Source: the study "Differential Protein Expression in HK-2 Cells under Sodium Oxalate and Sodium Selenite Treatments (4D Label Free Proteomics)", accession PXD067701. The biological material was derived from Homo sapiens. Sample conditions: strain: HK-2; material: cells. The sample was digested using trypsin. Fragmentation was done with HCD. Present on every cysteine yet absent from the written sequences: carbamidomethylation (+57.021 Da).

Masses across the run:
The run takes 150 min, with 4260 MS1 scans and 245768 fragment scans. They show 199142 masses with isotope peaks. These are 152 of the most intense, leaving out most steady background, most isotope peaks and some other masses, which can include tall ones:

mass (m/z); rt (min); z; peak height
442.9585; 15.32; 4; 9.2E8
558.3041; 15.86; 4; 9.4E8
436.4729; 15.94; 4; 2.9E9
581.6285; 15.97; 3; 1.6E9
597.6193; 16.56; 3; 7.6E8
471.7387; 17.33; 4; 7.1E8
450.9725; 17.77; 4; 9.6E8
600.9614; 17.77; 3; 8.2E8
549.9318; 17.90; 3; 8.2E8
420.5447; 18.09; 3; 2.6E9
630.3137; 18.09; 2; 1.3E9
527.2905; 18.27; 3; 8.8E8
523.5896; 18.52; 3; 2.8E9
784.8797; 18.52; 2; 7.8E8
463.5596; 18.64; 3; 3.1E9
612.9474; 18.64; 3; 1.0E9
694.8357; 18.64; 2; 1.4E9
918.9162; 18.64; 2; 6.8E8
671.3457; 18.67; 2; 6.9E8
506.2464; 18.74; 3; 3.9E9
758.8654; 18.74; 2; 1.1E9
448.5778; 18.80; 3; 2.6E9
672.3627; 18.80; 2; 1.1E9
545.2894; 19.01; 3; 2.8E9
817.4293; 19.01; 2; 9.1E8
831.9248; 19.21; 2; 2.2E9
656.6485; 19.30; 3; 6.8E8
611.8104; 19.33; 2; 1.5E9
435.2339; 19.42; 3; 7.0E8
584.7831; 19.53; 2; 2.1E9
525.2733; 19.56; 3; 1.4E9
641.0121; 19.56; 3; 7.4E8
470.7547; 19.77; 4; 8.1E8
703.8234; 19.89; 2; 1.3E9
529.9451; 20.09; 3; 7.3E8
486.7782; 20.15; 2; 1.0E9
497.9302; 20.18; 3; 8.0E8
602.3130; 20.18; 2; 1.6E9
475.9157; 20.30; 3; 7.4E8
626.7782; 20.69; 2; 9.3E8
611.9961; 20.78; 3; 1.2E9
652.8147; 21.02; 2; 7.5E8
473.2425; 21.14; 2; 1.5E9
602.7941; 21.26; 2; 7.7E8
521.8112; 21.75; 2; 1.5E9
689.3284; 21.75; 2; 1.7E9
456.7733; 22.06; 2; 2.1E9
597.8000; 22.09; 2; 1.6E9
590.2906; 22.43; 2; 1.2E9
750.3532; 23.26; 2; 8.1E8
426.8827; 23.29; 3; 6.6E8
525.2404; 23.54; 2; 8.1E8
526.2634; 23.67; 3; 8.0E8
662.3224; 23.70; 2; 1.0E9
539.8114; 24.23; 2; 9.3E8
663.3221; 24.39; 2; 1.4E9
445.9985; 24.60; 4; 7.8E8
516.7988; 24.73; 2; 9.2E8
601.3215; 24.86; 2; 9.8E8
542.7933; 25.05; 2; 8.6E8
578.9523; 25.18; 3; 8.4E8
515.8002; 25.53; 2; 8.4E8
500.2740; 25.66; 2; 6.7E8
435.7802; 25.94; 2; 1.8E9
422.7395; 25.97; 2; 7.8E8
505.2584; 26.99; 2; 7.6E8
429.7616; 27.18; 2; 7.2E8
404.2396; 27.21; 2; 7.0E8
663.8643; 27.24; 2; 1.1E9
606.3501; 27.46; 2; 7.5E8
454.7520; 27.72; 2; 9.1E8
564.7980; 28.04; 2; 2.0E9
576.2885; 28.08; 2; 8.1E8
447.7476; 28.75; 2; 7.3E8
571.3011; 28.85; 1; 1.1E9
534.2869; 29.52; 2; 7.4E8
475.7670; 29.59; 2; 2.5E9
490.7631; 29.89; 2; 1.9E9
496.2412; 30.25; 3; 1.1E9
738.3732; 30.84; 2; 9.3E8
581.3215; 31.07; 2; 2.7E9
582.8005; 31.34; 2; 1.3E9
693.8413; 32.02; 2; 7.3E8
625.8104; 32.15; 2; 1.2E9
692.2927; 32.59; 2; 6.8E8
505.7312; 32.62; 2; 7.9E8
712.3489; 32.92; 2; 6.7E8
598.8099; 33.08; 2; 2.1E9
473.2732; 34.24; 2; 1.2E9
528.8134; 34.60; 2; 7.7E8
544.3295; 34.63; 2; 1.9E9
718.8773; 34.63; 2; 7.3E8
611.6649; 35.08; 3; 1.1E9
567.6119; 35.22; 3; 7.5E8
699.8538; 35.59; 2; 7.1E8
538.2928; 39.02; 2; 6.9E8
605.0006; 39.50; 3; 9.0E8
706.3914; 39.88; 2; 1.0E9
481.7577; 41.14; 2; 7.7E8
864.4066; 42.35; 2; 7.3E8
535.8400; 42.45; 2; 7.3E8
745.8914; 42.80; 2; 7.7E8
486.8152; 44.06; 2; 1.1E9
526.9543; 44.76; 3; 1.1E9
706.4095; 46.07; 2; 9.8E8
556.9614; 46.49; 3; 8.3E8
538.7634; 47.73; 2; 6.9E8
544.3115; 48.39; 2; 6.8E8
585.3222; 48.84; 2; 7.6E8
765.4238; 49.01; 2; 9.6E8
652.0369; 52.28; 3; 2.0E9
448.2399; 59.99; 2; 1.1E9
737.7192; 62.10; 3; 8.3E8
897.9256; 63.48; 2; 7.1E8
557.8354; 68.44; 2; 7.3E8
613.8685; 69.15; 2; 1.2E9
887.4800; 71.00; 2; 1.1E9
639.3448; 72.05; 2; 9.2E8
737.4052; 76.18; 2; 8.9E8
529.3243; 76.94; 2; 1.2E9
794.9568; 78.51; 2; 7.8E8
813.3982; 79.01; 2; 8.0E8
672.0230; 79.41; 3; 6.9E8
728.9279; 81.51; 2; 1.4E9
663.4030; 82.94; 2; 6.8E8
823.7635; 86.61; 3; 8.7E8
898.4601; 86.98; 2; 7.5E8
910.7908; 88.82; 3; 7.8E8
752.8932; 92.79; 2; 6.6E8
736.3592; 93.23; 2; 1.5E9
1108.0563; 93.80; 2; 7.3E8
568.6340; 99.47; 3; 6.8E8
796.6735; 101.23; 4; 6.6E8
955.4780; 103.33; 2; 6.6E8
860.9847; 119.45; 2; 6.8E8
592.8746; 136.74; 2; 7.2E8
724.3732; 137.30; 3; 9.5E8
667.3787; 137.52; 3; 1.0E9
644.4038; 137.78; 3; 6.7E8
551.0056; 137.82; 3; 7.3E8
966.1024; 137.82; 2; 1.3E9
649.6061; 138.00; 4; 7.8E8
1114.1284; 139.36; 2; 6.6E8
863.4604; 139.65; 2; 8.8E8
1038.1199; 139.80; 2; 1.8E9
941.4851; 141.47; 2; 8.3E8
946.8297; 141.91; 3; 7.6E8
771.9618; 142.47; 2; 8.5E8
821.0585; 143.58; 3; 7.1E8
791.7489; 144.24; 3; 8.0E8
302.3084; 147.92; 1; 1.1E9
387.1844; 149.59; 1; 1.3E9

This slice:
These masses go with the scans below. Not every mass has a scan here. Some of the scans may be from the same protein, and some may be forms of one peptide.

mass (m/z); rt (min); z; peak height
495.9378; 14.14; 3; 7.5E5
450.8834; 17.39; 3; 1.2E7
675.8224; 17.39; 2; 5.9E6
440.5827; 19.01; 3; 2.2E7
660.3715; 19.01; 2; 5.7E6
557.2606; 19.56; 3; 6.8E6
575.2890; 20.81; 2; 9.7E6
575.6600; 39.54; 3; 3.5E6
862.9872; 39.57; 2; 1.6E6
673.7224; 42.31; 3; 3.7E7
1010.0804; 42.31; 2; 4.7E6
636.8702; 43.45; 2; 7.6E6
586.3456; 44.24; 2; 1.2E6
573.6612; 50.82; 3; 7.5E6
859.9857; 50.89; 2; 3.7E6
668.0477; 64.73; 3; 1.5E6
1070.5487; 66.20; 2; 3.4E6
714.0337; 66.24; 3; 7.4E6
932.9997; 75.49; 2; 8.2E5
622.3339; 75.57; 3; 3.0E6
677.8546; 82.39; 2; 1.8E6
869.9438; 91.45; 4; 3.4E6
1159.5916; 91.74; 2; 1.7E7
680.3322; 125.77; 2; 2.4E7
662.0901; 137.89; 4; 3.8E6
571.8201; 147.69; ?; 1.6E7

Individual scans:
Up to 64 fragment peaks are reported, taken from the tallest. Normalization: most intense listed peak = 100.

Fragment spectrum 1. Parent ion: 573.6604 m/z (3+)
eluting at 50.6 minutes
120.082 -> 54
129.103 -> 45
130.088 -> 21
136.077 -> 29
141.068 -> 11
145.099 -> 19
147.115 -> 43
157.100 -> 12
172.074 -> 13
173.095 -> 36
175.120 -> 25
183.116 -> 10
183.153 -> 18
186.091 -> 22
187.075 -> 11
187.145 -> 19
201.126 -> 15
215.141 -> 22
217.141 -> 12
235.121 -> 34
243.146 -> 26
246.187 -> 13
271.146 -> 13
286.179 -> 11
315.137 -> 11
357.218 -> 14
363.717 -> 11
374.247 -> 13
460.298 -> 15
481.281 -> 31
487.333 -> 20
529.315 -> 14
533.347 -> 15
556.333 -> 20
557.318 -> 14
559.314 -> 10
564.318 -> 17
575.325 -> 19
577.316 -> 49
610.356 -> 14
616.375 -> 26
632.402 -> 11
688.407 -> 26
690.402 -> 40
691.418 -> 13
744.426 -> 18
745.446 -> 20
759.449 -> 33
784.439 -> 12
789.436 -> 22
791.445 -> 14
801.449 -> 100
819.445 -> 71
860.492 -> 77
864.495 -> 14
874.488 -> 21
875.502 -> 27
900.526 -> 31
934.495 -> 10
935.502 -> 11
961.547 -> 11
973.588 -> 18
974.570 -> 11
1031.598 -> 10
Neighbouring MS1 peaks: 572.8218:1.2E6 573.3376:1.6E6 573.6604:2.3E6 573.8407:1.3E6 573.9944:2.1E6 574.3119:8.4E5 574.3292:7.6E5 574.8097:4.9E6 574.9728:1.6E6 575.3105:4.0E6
Shortlist:
- HPTALGLEVGQEIQVK [99%]
Protein: Polyribonucleotide nucleotidyltransferase 1, mitochondrial (PNPT1, Q8TCS8)
Marked peaks:
- y1-H2O, 129.103
- y1-NH3, 130.088
- y1, 147.115
- b2, 235.121
- y2, 246.187
- TAL internal, 286.179
- GQE internal, 315.137
- y3-NH3, 357.218
- y6-H2O²⁺, 363.717
- y3, 374.247
- y4, 487.333
- b6-H2O, 559.314
- b6, 577.316
- y5, 616.375
- b7, 690.402
- y6, 744.426
- y7-NH3, 784.439
- y15²⁺, 791.445
- y7, 801.449
- b8, 819.445
- y8, 900.526

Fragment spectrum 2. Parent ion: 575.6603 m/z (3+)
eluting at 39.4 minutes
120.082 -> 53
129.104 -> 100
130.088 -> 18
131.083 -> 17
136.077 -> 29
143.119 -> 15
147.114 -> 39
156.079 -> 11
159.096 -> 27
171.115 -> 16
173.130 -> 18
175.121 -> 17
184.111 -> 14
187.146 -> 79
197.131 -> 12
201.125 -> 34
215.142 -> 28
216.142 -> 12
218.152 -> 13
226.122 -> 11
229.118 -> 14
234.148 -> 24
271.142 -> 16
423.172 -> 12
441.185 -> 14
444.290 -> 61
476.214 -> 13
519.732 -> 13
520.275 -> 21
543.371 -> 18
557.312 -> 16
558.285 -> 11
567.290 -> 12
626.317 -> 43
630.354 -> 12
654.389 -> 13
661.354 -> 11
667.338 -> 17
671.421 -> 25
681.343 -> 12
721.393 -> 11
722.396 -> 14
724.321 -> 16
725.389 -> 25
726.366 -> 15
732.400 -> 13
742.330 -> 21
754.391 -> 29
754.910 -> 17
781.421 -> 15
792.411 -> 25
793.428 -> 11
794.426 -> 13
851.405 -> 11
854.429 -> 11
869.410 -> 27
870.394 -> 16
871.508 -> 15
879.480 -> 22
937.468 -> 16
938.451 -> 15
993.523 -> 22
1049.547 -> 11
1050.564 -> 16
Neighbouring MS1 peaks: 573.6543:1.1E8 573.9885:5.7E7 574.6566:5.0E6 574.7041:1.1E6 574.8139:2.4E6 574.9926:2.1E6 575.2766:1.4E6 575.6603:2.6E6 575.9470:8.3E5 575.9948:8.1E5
Shortlist:
- KEN(+0.98)GPVVETVQVPLSK [85%]
Protein: Polyribonucleotide nucleotidyltransferase 1, mitochondrial (PNPT1, Q8TCS8)
Marked peaks:
- y1-H2O, 129.104
- y1-NH3, 130.088
- y1, 147.114
- y2, 234.148
- y4, 444.290
- b6, 626.317
- y6-NH3, 654.389
- y6, 671.421
- b13-NH3²⁺, 681.343
- b7, 725.389
- b15-NH3²⁺, 781.421
- b8, 854.429
- y8, 871.508
- b9-H2O, 937.468
- b9-NH3, 938.451

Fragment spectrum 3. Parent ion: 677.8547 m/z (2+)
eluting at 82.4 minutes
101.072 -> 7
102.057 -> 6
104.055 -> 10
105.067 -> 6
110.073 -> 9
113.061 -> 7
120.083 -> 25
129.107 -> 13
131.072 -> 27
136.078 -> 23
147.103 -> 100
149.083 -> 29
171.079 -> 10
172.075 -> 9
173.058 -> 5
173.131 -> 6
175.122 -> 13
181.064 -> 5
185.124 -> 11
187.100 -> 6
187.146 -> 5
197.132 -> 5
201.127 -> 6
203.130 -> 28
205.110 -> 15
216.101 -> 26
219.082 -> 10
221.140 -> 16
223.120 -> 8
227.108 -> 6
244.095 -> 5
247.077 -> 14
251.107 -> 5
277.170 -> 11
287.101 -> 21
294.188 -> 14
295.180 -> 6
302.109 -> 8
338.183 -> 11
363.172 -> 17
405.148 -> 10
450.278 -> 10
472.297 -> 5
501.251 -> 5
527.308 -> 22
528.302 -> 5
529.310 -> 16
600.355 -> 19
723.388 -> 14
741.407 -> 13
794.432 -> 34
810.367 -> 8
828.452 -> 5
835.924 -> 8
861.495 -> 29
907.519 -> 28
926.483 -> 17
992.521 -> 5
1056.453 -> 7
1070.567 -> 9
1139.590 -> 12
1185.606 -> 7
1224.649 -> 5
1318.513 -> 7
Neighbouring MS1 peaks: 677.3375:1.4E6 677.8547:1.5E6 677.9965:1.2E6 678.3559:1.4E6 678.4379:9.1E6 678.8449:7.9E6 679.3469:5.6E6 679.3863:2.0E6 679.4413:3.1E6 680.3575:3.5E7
Shortlist:
- SQFMPLVVDYR [99%]
Protein: Polyribonucleotide nucleotidyltransferase 1, mitochondrial (PNPT1, Q8TCS8)
Marked peaks:
- immonium Q, 101.072
- immonium M, 104.055
- immonium F, 120.083
- immonium Y, 136.078
- y1, 175.122
- b2, 216.101
- y2, 338.183
- b3, 363.172
- y7, 861.495
- y8, 992.521
- y9, 1139.590

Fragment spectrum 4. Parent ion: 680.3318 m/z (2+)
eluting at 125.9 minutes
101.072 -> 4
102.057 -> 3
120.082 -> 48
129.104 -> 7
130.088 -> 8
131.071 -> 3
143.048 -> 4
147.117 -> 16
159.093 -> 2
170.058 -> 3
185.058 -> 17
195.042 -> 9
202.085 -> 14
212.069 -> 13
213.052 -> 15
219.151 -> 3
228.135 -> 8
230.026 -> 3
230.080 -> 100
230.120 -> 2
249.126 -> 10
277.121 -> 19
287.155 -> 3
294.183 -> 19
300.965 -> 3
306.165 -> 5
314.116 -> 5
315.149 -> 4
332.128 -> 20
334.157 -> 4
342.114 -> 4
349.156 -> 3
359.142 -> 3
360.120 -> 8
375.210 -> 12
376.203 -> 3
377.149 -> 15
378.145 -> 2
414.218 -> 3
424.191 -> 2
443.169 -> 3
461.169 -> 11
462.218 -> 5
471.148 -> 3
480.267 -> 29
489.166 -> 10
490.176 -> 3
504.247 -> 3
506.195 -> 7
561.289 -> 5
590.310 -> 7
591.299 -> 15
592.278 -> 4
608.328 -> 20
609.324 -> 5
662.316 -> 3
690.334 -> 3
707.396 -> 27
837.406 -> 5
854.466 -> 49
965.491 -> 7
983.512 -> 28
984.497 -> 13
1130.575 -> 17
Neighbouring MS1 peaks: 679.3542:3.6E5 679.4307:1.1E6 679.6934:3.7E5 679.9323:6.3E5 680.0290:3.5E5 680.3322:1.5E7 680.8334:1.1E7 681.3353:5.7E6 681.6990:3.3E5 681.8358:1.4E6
Shortlist:
- DNFEFVQWFK [99%]
Protein: Microtubule-associated protein RP/EB family member 1 (MAPRE1, Q15691)
Marked peaks:
- immonium Q, 101.072
- immonium E, 102.057
- immonium F, 120.082
- y1-H2O, 129.104
- y1-NH3, 130.088
- y1, 147.117
- immonium W, 159.093
- a2, 202.085
- b2-H2O, 212.069
- b2-NH3, 213.052
- VQ internal, 228.135
- b2, 230.080
- FE-CO internal, 249.126
- FE internal, 277.121
- QW-CO internal, 287.155
- y2, 294.183
- WF-CO internal, 306.165
- QW internal, 315.149
- WF internal, 334.157
- a3, 349.156
- b3-H2O, 359.142
- b3-NH3, 360.120
- FVQ internal, 375.210
- b3, 377.149
- VQW internal, 414.218
- FEF internal, 424.191
- QWF internal, 462.218
- y3, 480.267
- b4-NH3, 489.166
- b4, 506.195
- FVQW internal, 561.289
- y4-NH3, 591.299
- y4, 608.328
- y5, 707.396
- y6, 854.466
- y7-H2O, 965.491
- y7, 983.512
- y8, 1130.575

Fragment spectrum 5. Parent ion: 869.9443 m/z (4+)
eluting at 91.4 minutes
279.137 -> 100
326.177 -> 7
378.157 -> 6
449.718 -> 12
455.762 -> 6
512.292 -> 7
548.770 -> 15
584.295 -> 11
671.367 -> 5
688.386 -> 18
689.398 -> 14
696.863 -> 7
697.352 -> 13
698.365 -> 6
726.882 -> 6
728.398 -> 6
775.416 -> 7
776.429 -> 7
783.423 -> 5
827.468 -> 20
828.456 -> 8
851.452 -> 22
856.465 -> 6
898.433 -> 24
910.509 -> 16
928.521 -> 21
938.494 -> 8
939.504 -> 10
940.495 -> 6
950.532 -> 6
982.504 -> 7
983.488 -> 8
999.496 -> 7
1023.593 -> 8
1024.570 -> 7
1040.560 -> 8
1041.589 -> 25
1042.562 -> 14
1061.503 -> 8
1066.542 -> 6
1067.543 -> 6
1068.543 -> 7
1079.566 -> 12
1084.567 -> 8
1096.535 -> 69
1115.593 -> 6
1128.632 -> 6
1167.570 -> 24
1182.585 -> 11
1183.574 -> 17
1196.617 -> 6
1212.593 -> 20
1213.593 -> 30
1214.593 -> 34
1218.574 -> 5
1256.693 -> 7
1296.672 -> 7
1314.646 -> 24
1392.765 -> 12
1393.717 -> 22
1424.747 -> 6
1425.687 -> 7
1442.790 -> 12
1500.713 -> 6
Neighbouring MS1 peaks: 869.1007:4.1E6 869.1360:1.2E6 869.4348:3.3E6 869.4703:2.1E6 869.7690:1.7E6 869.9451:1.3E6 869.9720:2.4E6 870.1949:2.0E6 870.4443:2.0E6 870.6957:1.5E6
Shortlist:
- KLQAETGVTISQVDEETFSVFAPTPSAMHEAR [90%]
Protein: Polyribonucleotide nucleotidyltransferase 1, mitochondrial (PNPT1, Q8TCS8)
Marked peaks:
- y8²⁺, 449.718
- b9-H2O²⁺, 455.762
- b10-H2O²⁺, 512.292
- y10²⁺, 548.770
- y11²⁺, 584.295
- b6, 671.367
- y13-H2O²⁺, 698.365
- b14-H2O²⁺, 726.882
- b7, 728.398
- b8, 827.468
- y8, 898.433
- b9-H2O, 910.509
- b9, 928.521
- y9, 999.496
- b10-H2O, 1023.593
- b10-NH3, 1024.570
- b10, 1041.589
- y19²⁺, 1061.503
- y10, 1096.535
- b11, 1128.632
- y11, 1167.570
- b22-NH3²⁺, 1182.585
- y22²⁺, 1218.574
- b12, 1256.693
- y12, 1314.646
- y14, 1500.713

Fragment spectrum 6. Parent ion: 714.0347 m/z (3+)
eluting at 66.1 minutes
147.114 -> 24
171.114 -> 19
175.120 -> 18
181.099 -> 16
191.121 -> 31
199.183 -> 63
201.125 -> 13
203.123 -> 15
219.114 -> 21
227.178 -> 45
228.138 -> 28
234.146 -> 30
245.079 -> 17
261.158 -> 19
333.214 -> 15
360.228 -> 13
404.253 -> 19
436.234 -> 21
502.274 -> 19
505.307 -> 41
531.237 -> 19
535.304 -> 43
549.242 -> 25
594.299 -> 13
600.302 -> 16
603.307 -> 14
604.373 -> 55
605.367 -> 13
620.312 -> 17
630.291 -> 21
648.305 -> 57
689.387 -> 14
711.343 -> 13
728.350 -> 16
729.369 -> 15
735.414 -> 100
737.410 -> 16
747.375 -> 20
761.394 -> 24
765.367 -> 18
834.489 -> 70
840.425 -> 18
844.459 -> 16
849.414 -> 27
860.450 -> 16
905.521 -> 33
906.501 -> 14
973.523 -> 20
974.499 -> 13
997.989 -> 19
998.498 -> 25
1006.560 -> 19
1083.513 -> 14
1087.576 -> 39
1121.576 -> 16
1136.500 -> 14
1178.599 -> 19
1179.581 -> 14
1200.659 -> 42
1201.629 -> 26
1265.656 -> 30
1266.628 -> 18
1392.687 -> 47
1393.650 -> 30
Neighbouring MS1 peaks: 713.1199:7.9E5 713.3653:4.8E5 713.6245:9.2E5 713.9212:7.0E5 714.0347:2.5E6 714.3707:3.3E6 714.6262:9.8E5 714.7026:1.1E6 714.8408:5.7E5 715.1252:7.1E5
Shortlist:
- FADGSAVVQSGDTAVMVTAVSK [99%]
Protein: Polyribonucleotide nucleotidyltransferase 1, mitochondrial (PNPT1, Q8TCS8)
Marked peaks:
- y1, 147.114
- a2, 191.121
- b2, 219.114
- y2, 234.146
- y3, 333.214
- y4, 404.253
- y5, 505.307
- b6, 549.242
- y6, 604.373
- a7, 620.312
- b7-H2O, 630.291
- b7, 648.305
- b8-H2O, 729.369
- y7, 735.414
- b8, 747.375
- y8, 834.489
- y9, 905.521
- y10, 1006.560
- y11, 1121.576
- y12, 1178.599
- y13, 1265.656

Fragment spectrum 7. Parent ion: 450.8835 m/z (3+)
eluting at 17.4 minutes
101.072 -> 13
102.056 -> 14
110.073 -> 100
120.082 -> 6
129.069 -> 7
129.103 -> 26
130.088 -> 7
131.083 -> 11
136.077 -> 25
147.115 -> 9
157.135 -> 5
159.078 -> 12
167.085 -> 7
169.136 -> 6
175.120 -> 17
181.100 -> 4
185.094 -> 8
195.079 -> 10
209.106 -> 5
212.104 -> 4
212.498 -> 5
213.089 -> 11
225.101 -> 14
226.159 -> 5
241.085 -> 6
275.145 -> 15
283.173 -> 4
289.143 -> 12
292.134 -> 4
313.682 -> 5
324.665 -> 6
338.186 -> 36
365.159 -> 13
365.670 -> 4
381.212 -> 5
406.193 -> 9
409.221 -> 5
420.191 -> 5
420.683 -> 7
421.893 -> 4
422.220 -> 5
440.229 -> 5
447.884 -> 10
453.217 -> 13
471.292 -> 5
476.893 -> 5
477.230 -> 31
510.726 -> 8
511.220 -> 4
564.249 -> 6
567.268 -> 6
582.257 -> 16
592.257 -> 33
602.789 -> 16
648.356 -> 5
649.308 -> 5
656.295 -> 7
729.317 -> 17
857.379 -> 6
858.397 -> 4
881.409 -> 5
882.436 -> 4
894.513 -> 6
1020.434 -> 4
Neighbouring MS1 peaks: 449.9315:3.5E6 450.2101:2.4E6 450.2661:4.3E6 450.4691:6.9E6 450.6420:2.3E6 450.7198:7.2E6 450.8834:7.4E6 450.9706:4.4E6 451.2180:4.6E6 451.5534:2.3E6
Shortlist:
- DPEKGEIEDYR [99%]
Protein: Polyribonucleotide nucleotidyltransferase 1, mitochondrial (PNPT1, Q8TCS8)
Marked peaks:
- immonium E, 102.056
- immonium Y, 136.077
- y1, 175.120
- a2, 185.094
- b2-H2O, 195.079
- b2, 213.089
- y2, 338.186
- y3, 453.217
- y4-H2O, 564.249
- y4, 582.257
- b6, 656.295
- y7, 881.409

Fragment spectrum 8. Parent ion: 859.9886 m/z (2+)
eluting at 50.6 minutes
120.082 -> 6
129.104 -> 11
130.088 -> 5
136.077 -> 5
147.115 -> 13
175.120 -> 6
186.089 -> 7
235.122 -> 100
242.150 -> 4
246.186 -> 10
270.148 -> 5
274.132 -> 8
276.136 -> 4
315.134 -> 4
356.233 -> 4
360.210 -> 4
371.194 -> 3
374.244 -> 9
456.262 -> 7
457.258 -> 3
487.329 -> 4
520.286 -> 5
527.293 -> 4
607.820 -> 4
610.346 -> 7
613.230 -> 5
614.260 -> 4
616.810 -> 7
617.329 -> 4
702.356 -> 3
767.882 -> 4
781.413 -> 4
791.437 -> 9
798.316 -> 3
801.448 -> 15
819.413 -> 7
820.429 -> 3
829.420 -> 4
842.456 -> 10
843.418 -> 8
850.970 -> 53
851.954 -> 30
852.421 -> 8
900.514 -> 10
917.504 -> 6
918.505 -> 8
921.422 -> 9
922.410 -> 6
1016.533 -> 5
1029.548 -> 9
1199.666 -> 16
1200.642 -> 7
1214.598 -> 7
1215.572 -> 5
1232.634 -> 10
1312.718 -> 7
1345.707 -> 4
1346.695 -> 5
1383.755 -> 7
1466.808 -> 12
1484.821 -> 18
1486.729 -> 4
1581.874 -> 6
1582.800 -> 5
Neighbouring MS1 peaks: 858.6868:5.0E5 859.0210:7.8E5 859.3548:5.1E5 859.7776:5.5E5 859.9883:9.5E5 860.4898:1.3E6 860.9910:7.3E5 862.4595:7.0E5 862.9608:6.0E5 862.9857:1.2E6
The same neutral mass as scan 1, at another charge and at about the same time. Recurring here: scan 1's b2, y1, y3, y4, y7, y8 and y15²⁺.
Shortlist:
- HPTALGLEVGQEIQVK [99%]
Protein: Polyribonucleotide nucleotidyltransferase 1, mitochondrial (PNPT1, Q8TCS8)
Marked peaks:
- y1-H2O, 129.104
- y1-NH3, 130.088
- y1, 147.115
- GQ internal, 186.089
- b2, 235.122
- IQ internal, 242.150
- QEI internal, 371.194
- y3, 374.244
- y4, 487.329
- b5, 520.286
- b12-H2O²⁺, 607.820
- b12²⁺, 616.810
- y15²⁺, 791.437
- y7, 801.448
- prec-H2O²⁺, 850.970
- y8, 900.514
- b9, 918.505
- y9, 1029.548
- y11, 1199.666
- b12-H2O, 1214.598
- b12, 1232.634
- b13, 1345.707
- y14-H2O, 1466.808
- y14, 1484.821
- y15, 1581.874

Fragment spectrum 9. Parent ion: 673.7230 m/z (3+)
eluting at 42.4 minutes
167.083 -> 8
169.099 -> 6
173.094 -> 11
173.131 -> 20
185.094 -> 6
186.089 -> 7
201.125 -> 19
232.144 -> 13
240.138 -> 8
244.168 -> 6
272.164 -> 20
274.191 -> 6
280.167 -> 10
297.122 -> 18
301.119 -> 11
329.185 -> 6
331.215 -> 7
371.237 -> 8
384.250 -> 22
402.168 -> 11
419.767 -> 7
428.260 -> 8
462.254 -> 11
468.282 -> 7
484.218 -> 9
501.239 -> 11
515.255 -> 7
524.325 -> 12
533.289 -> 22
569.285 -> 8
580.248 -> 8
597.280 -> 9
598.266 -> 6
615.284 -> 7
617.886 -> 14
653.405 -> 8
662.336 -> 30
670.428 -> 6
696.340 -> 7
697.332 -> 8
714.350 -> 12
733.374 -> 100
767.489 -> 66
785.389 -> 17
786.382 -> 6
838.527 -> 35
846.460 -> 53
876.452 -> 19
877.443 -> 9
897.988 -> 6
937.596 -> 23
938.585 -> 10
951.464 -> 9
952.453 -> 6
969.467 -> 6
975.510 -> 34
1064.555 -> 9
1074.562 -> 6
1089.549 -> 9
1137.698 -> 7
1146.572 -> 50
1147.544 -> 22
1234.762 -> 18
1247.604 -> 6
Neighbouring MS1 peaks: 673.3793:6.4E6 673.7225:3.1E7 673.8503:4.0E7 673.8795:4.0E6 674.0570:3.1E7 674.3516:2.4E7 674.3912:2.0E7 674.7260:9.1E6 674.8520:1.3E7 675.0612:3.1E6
Shortlist:
- QGQETAVAPSLVAPALNKPK [99%]
Protein: Microtubule-associated protein RP/EB family member 1 (MAPRE1, Q15691)
Marked peaks:
- b2, 186.089
- APA internal, 240.138
- y2, 244.168
- TAV internal, 272.164
- b3-NH3, 297.122
- y7²⁺, 384.250
- y8²⁺, 419.767
- PALNK internal, 524.325
- b6-H2O, 597.280
- b6, 615.284
- y12²⁺, 617.886
- y13²⁺, 653.405
- y6, 670.428
- b7-H2O, 696.340
- b7-NH3, 697.332
- b7, 714.350
- y7, 767.489
- b8, 785.389
- y8, 838.527
- y9, 937.596
- b10-H2O, 951.464
- b10-NH3, 952.453
- b10, 969.467
- b11-H2O, 1064.555
- y11, 1137.698
- y12, 1234.762

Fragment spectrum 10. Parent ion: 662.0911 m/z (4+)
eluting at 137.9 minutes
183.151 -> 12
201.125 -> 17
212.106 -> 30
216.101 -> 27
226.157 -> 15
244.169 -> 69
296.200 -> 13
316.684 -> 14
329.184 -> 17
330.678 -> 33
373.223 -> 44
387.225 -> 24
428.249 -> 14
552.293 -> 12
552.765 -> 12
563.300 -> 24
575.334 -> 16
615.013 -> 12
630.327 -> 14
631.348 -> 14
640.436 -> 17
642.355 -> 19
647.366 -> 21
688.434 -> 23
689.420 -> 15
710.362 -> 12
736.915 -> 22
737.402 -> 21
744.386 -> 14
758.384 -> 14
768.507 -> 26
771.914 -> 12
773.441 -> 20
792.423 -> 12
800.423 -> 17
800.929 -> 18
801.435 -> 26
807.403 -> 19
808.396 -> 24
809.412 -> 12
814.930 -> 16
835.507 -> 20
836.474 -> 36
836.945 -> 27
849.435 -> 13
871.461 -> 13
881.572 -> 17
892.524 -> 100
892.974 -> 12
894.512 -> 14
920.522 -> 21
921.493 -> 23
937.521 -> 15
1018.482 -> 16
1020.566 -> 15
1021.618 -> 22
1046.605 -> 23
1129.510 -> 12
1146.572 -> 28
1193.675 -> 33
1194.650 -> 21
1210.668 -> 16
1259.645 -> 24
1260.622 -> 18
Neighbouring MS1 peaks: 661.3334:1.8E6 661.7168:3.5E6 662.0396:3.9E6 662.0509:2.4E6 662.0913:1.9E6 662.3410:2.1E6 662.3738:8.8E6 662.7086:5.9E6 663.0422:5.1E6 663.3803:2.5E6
Shortlist:
- SQIVMLEASAENILQQDFCHAIK [90%]
Protein: Polyribonucleotide nucleotidyltransferase 1, mitochondrial (PNPT1, Q8TCS8)
Marked peaks:
- b2, 216.101
- b3, 329.184
- b4, 428.249
- y10²⁺, 630.327
- y6-NH3, 758.384
- b7, 801.435
- y13²⁺, 808.396
- y8, 1018.482
- y9-NH3, 1129.510
- y10, 1259.645

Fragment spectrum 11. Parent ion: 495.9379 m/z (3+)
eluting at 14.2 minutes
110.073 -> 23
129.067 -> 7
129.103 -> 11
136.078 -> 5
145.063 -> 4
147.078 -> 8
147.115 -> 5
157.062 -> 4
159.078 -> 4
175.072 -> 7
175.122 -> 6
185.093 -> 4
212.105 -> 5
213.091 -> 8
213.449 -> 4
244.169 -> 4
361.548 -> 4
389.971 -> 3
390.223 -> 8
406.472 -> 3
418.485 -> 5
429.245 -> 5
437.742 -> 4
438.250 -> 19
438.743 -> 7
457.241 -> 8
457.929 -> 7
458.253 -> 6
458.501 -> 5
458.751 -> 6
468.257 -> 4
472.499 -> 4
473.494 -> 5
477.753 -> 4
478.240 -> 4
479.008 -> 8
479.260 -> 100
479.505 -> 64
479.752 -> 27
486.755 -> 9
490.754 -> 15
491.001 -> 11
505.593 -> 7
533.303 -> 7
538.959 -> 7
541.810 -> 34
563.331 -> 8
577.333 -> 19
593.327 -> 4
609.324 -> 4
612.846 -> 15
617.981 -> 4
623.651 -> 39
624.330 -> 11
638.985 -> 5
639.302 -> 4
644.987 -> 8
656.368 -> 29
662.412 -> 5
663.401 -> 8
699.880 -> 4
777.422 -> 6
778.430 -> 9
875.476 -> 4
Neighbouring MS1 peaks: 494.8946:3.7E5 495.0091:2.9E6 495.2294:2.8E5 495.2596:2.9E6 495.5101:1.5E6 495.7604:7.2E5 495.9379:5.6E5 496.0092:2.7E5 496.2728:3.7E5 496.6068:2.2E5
Shortlist:
- SSSAAPQRPISTQR [99%]
Protein: Microtubule-associated protein RP/EB family member 1 (MAPRE1, Q15691)
Marked peaks:
- a2, 147.078
- b2-H2O, 157.062
- b2, 175.072
- y1, 175.122
- y7²⁺, 429.245
- y9-NH3²⁺, 533.303
- y9²⁺, 541.810
- y10²⁺, 577.333
- y11²⁺, 612.846
- y12²⁺, 656.368
- y13²⁺, 699.880

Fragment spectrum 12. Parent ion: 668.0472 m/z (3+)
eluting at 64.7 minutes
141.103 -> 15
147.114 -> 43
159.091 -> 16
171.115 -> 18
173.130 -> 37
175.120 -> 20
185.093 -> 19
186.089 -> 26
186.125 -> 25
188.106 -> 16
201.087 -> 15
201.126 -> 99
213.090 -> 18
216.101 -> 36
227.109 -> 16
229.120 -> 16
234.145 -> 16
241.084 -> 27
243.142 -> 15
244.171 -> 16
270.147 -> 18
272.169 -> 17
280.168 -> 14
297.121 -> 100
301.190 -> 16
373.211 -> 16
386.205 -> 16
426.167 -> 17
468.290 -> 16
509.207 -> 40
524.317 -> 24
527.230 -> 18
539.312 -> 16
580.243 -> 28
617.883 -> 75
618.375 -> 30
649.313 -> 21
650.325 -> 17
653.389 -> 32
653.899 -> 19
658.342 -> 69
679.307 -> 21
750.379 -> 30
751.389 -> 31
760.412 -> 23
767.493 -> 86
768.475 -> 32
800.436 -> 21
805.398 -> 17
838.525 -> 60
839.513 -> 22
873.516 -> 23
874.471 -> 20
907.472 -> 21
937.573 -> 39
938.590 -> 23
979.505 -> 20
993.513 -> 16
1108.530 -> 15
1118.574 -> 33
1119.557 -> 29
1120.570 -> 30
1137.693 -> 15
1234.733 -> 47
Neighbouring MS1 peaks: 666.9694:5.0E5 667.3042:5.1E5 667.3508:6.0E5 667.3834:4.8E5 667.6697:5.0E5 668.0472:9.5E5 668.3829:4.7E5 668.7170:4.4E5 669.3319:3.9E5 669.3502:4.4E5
Relative to scan 9, this peptide measures about 17.03 Da lighter. Recurring here: scan 9's y2, y7, y8, y11 and y12²⁺.
Shortlist:
- (-17.03)-QGQETAVAPSLVAPALNKPK [90%]
Protein: Microtubule-associated protein RP/EB family member 1 (MAPRE1, Q15691)
Marked peaks:
- y1, 147.114
- y2, 244.171
- b3, 297.121
- b4, 426.167
- b5-H2O, 509.207
- b6-H2O, 580.243
- y12²⁺, 617.883
- y13²⁺, 653.389
- b7-H2O, 679.307
- y7, 767.493
- y8, 838.525
- y9, 937.573
- y11, 1137.693
- y12, 1234.733

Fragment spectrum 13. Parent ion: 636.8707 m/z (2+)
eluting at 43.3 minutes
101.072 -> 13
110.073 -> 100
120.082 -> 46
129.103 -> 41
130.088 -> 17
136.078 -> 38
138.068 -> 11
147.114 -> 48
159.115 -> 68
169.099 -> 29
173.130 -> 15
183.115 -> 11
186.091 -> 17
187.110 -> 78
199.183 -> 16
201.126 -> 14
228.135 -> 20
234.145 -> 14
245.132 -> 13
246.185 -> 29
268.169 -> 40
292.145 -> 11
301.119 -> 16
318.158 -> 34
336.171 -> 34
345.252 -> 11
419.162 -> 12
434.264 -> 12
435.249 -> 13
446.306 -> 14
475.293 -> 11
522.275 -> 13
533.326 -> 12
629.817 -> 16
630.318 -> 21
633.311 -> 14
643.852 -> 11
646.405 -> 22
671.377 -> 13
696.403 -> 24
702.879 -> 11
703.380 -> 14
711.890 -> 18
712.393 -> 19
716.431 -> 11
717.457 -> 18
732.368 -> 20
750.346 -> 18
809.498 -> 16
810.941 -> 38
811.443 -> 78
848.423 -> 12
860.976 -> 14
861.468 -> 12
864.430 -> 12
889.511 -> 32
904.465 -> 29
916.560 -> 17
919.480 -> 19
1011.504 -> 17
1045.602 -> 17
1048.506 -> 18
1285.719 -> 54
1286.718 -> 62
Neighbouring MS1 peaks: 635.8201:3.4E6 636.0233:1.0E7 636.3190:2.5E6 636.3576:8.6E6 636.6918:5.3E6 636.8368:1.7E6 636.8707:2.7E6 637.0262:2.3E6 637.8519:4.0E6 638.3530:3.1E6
Shortlist:
- INESLQLNLTK [75%]
Protein: Microtubule-associated protein RP/EB family member 1 (MAPRE1, Q15691), if the peptide is right
Marked peaks:
- immonium Q, 101.072
- y1-H2O, 129.103
- y1-NH3, 130.088
- y1, 147.114
- b2, 228.135
- y4, 475.293
- y6, 716.431
- y8, 916.560
- y9, 1045.602

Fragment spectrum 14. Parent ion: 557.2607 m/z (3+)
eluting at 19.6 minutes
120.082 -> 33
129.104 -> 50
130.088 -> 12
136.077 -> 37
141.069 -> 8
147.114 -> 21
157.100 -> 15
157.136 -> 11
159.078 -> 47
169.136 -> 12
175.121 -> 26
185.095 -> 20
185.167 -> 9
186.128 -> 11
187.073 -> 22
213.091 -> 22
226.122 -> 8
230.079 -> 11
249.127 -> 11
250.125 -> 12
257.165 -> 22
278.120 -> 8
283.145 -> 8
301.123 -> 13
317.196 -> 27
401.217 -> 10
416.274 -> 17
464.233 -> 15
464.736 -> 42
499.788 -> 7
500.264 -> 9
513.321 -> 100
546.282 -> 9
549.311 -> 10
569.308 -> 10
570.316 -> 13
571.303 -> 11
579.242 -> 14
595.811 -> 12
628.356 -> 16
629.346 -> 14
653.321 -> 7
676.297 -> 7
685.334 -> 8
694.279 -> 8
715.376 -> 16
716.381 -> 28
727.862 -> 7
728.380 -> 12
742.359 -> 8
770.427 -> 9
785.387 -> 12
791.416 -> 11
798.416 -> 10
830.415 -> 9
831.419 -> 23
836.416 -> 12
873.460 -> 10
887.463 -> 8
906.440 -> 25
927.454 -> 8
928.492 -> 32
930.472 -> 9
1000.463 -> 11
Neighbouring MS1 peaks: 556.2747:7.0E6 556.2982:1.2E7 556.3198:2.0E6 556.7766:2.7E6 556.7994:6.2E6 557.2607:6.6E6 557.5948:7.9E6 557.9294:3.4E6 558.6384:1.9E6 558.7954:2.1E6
Shortlist:
- DANYDGKDYDPVAAR [99%]
Protein: Microtubule-associated protein RP/EB family member 1 (MAPRE1, Q15691)
Marked peaks:
- immonium Y, 136.077
- a2, 159.078
- y1, 175.121
- b2, 187.073
- y5²⁺, 257.165
- b3, 301.123
- y3, 317.196
- y4, 416.274
- y5, 513.321
- y10²⁺, 546.282
- y6, 628.356
- y12²⁺, 685.334
- y13²⁺, 742.359
- y7, 791.416
- y8, 906.440

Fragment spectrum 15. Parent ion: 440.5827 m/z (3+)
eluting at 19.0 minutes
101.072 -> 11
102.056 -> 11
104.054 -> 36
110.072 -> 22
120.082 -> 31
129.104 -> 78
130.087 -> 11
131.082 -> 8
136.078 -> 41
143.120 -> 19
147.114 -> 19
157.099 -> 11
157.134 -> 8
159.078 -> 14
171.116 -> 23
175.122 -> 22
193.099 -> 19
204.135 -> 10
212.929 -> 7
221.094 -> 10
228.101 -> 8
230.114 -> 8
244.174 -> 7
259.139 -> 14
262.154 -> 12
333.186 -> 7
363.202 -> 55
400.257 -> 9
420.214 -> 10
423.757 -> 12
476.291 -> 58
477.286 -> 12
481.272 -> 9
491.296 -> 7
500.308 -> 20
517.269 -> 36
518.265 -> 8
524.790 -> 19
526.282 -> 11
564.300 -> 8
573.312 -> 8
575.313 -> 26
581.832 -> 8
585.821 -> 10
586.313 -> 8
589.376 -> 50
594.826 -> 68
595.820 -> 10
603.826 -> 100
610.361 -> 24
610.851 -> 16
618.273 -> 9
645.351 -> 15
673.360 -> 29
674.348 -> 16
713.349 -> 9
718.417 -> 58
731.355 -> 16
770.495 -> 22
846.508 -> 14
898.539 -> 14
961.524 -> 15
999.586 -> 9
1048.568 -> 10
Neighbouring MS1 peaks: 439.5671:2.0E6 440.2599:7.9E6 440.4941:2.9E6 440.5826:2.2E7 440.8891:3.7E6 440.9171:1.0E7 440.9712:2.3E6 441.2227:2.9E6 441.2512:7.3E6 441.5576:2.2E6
Shortlist:
- IGTSDKEILTSR [99%]
Protein: Polyribonucleotide nucleotidyltransferase 1, mitochondrial (PNPT1, Q8TCS8)
Marked peaks:
- immonium E, 102.056
- GT-CO internal, 131.082
- a2, 143.120
- GT internal, 159.078
- b2, 171.116
- y1, 175.122
- y2, 262.154
- y3, 363.202
- y7²⁺, 423.757
- y4, 476.291
- y8²⁺, 481.272
- y9²⁺, 524.790
- b11-H2O²⁺, 564.300
- b11²⁺, 573.312
- y10²⁺, 575.313
- y5, 589.376
- y11-H2O²⁺, 594.826
- y11²⁺, 603.826
- b7-H2O, 713.349
- y6, 718.417
- b7, 731.355
- y7, 846.508
- y8, 961.524
- y9, 1048.568

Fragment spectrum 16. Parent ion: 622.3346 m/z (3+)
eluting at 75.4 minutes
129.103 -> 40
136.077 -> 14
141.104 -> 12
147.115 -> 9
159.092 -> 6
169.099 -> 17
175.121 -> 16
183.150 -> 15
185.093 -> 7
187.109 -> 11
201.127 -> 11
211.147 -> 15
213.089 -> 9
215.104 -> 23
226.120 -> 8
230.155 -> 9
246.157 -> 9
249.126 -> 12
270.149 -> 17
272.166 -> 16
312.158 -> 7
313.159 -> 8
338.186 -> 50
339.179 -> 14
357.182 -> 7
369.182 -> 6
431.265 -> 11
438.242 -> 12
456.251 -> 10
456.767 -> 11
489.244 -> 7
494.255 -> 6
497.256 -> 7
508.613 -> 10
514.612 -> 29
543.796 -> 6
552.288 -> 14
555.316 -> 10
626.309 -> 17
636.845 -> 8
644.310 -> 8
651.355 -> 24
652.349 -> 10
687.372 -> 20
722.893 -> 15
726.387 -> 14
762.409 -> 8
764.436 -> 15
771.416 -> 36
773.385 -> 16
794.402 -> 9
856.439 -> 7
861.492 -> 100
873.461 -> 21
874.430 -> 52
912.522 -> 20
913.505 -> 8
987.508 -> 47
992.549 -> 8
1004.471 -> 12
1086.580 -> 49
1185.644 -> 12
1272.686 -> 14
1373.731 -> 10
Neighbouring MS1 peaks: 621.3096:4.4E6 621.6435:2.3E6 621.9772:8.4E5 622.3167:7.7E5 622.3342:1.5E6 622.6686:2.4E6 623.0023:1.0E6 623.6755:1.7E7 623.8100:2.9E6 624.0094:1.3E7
Against scan 3, this peptide measures about 510.29 Da heavier. The peaks in common include scan 3's y1, y2 and y7. Shifted by that mass: scan 3's b2 to 726.387 (b7 here), b3 to 873.461 (b8 here).
Shortlist:
- TKPSPSQFMPLVVDYR [99%]
Protein: Polyribonucleotide nucleotidyltransferase 1, mitochondrial (PNPT1, Q8TCS8)
Marked peaks:
- immonium Y, 136.077
- y1, 175.121
- b2, 230.155
- y2, 338.186
- PSPS internal, 369.182
- y4, 552.288
- PSPSQF internal, 644.310
- y5, 651.355
- b7, 726.387
- y6, 764.436
- b8-NH3, 856.439
- y7, 861.492
- b8, 873.461

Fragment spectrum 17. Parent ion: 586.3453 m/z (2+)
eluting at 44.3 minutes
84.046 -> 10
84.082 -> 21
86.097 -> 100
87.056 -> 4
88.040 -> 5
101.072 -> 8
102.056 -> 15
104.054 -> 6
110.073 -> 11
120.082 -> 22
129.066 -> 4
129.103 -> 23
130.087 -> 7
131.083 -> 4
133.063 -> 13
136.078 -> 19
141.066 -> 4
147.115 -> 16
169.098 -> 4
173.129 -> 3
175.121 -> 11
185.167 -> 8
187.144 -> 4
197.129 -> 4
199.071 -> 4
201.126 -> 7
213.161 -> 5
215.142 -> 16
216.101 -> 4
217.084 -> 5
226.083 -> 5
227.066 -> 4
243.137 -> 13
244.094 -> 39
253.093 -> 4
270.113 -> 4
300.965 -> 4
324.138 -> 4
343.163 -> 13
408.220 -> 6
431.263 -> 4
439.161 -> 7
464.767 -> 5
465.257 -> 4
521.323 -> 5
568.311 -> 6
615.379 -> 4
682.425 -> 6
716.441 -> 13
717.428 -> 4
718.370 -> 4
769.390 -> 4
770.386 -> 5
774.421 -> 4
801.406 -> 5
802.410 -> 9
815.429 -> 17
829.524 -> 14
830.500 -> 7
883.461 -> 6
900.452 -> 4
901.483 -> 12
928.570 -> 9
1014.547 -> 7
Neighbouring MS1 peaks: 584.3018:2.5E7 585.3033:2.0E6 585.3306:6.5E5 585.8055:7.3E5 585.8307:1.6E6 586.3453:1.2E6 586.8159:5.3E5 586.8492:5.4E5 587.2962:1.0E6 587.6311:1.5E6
Shortlist:
- DQVITAINGIK [99%]
Protein: Polyribonucleotide nucleotidyltransferase 1, mitochondrial (PNPT1, Q8TCS8)
Marked peaks:
- immonium Q-NH3, 84.046
- immonium K-NH3, 84.082
- immonium L/I, 86.097
- immonium N, 87.056
- a1, 88.040
- immonium Q, 101.072
- y1-H2O, 129.103
- y1-NH3, 130.087
- y1, 147.115
- a2, 216.101
- b2-H2O, 226.083
- b2-NH3, 227.066
- b2, 244.094
- b3, 343.163
- y4, 431.263
- y6, 615.379
- y7, 716.441
- y8, 829.524
- y9, 928.570

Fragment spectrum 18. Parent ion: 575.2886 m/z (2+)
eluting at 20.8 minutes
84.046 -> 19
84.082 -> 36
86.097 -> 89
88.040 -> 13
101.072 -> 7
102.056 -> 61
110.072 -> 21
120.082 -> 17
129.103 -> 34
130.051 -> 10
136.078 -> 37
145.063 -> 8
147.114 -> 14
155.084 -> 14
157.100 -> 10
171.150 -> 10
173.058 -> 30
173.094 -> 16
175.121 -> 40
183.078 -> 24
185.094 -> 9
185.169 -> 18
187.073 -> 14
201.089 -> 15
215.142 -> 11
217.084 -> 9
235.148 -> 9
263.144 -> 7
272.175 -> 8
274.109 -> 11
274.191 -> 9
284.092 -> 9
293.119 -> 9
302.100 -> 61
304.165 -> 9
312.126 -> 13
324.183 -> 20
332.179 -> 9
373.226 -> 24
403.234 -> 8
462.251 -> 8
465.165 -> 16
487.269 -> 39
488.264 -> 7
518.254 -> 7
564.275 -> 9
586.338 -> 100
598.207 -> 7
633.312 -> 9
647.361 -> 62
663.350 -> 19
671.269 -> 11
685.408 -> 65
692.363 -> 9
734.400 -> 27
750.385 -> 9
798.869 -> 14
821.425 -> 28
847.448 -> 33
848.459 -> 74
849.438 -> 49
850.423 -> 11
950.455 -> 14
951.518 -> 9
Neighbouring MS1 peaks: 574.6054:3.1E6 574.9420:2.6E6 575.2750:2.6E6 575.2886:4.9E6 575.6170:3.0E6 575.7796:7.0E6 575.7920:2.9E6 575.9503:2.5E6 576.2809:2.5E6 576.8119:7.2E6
Shortlist:
- DGEYVVNPTR [99%]
Protein: Polyribonucleotide nucleotidyltransferase 1, mitochondrial (PNPT1, Q8TCS8)
Marked peaks:
- immonium E-H2O, 84.046
- a1, 88.040
- immonium E, 102.056
- immonium Y, 136.078
- a2, 145.063
- b2, 173.058
- y1, 175.121
- a3, 274.109
- b3-H2O, 284.092
- b3, 302.100
- y3, 373.226
- b4, 465.165
- y4, 487.269
- y5, 586.338
- y6, 685.408

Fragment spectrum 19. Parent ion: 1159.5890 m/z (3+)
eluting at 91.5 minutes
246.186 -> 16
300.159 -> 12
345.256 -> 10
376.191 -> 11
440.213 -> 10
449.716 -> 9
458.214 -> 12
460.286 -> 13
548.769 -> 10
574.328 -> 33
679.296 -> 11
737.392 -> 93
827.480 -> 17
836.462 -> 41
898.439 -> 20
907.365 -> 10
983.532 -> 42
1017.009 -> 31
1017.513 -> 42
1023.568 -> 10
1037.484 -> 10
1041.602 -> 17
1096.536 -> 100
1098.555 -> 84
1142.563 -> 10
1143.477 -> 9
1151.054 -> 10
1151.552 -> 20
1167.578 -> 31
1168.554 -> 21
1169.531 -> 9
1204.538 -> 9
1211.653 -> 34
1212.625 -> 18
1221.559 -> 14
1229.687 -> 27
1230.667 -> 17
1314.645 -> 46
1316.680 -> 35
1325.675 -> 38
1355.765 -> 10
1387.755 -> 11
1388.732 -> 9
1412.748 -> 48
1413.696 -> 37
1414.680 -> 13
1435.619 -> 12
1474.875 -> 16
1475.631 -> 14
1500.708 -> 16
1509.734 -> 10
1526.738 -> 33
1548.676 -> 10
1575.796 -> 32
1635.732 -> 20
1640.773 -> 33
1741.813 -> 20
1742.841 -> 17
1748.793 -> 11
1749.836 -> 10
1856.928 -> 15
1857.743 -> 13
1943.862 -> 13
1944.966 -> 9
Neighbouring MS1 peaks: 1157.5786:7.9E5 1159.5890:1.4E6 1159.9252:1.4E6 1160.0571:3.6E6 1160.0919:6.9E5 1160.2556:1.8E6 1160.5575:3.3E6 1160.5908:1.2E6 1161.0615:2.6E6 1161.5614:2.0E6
The same neutral mass as scan 5, in a different charge state and at about the same time. The peaks in common include scan 5's b10, y8, y8²⁺, y10, y10²⁺, y11, y12 and y14.
Shortlist:
- KLQAETGVTISQVDEETFSVFAPTPSAMHEAR [90%]
Protein: Polyribonucleotide nucleotidyltransferase 1, mitochondrial (PNPT1, Q8TCS8)
Marked peaks:
- y8²⁺, 449.716
- y10²⁺, 548.769
- b8, 827.480
- y8, 898.439
- b10-H2O, 1023.568
- b10, 1041.602
- y10, 1096.536
- y11, 1167.578
- y12, 1314.645
- b13, 1355.765
- y13, 1413.696
- y14, 1500.708
- y28-H2O²⁺, 1509.734

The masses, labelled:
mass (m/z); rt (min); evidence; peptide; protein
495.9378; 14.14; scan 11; SSSAAPQRPISTQR; MAPRE1
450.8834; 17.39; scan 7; DPEKGEIEDYR; PNPT1
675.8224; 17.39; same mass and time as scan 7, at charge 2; DPEKGEIEDYR; PNPT1
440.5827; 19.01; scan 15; IGTSDKEILTSR; PNPT1
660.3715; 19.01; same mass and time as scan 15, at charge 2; IGTSDKEILTSR; PNPT1
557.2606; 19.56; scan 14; DANYDGKDYDPVAAR; MAPRE1
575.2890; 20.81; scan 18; DGEYVVNPTR; PNPT1
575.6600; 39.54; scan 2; KEN(+0.98)GPVVETVQVPLSK; PNPT1
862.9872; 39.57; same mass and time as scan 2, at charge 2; KEN(+0.98)GPVVETVQVPLSK; PNPT1
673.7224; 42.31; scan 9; QGQETAVAPSLVAPALNKPK; MAPRE1
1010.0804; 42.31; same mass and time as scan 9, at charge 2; QGQETAVAPSLVAPALNKPK; MAPRE1
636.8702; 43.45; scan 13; INESLQLNLTK (uncertain); MAPRE1, if the peptide is right
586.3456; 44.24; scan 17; DQVITAINGIK; PNPT1
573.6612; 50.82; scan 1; HPTALGLEVGQEIQVK; PNPT1
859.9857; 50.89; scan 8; HPTALGLEVGQEIQVK; PNPT1
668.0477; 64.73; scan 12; (-17.03)-QGQETAVAPSLVAPALNKPK; MAPRE1
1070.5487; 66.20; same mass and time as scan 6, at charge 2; FADGSAVVQSGDTAVMVTAVSK; PNPT1
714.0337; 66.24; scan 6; FADGSAVVQSGDTAVMVTAVSK; PNPT1
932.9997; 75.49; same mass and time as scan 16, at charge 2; TKPSPSQFMPLVVDYR; PNPT1
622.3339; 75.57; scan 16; TKPSPSQFMPLVVDYR; PNPT1
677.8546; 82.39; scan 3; SQFMPLVVDYR; PNPT1
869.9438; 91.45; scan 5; KLQAETGVTISQVDEETFSVFAPTPSAMHEAR; PNPT1
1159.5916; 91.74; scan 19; KLQAETGVTISQVDEETFSVFAPTPSAMHEAR; PNPT1
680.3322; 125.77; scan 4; DNFEFVQWFK; MAPRE1
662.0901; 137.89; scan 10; SQIVMLEASAENILQQDFCHAIK; PNPT1
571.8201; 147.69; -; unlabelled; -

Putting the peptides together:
- Scans 1, 2, 3, 5, 6, 7, 8, 10, 15, 16, 17, 18 and 19: 11 peptides of Polyribonucleotide nucleotidyltransferase 1, mitochondrial (PNPT1, Q8TCS8). These scans cover residues 66-103, 121-132, 197-206, 224-246, 409-419, 518-528, 601-616, 630-661 and 719-734 of its 783 residues.
- Scans 4, 9, 11, 12 and 14: 4 peptides of Microtubule-associated protein RP/EB family member 1 (MAPRE1, Q15691). These scans cover residues 103-112, 116-150 and 155-168 of its 268 residues. Scan 13 may belong here too.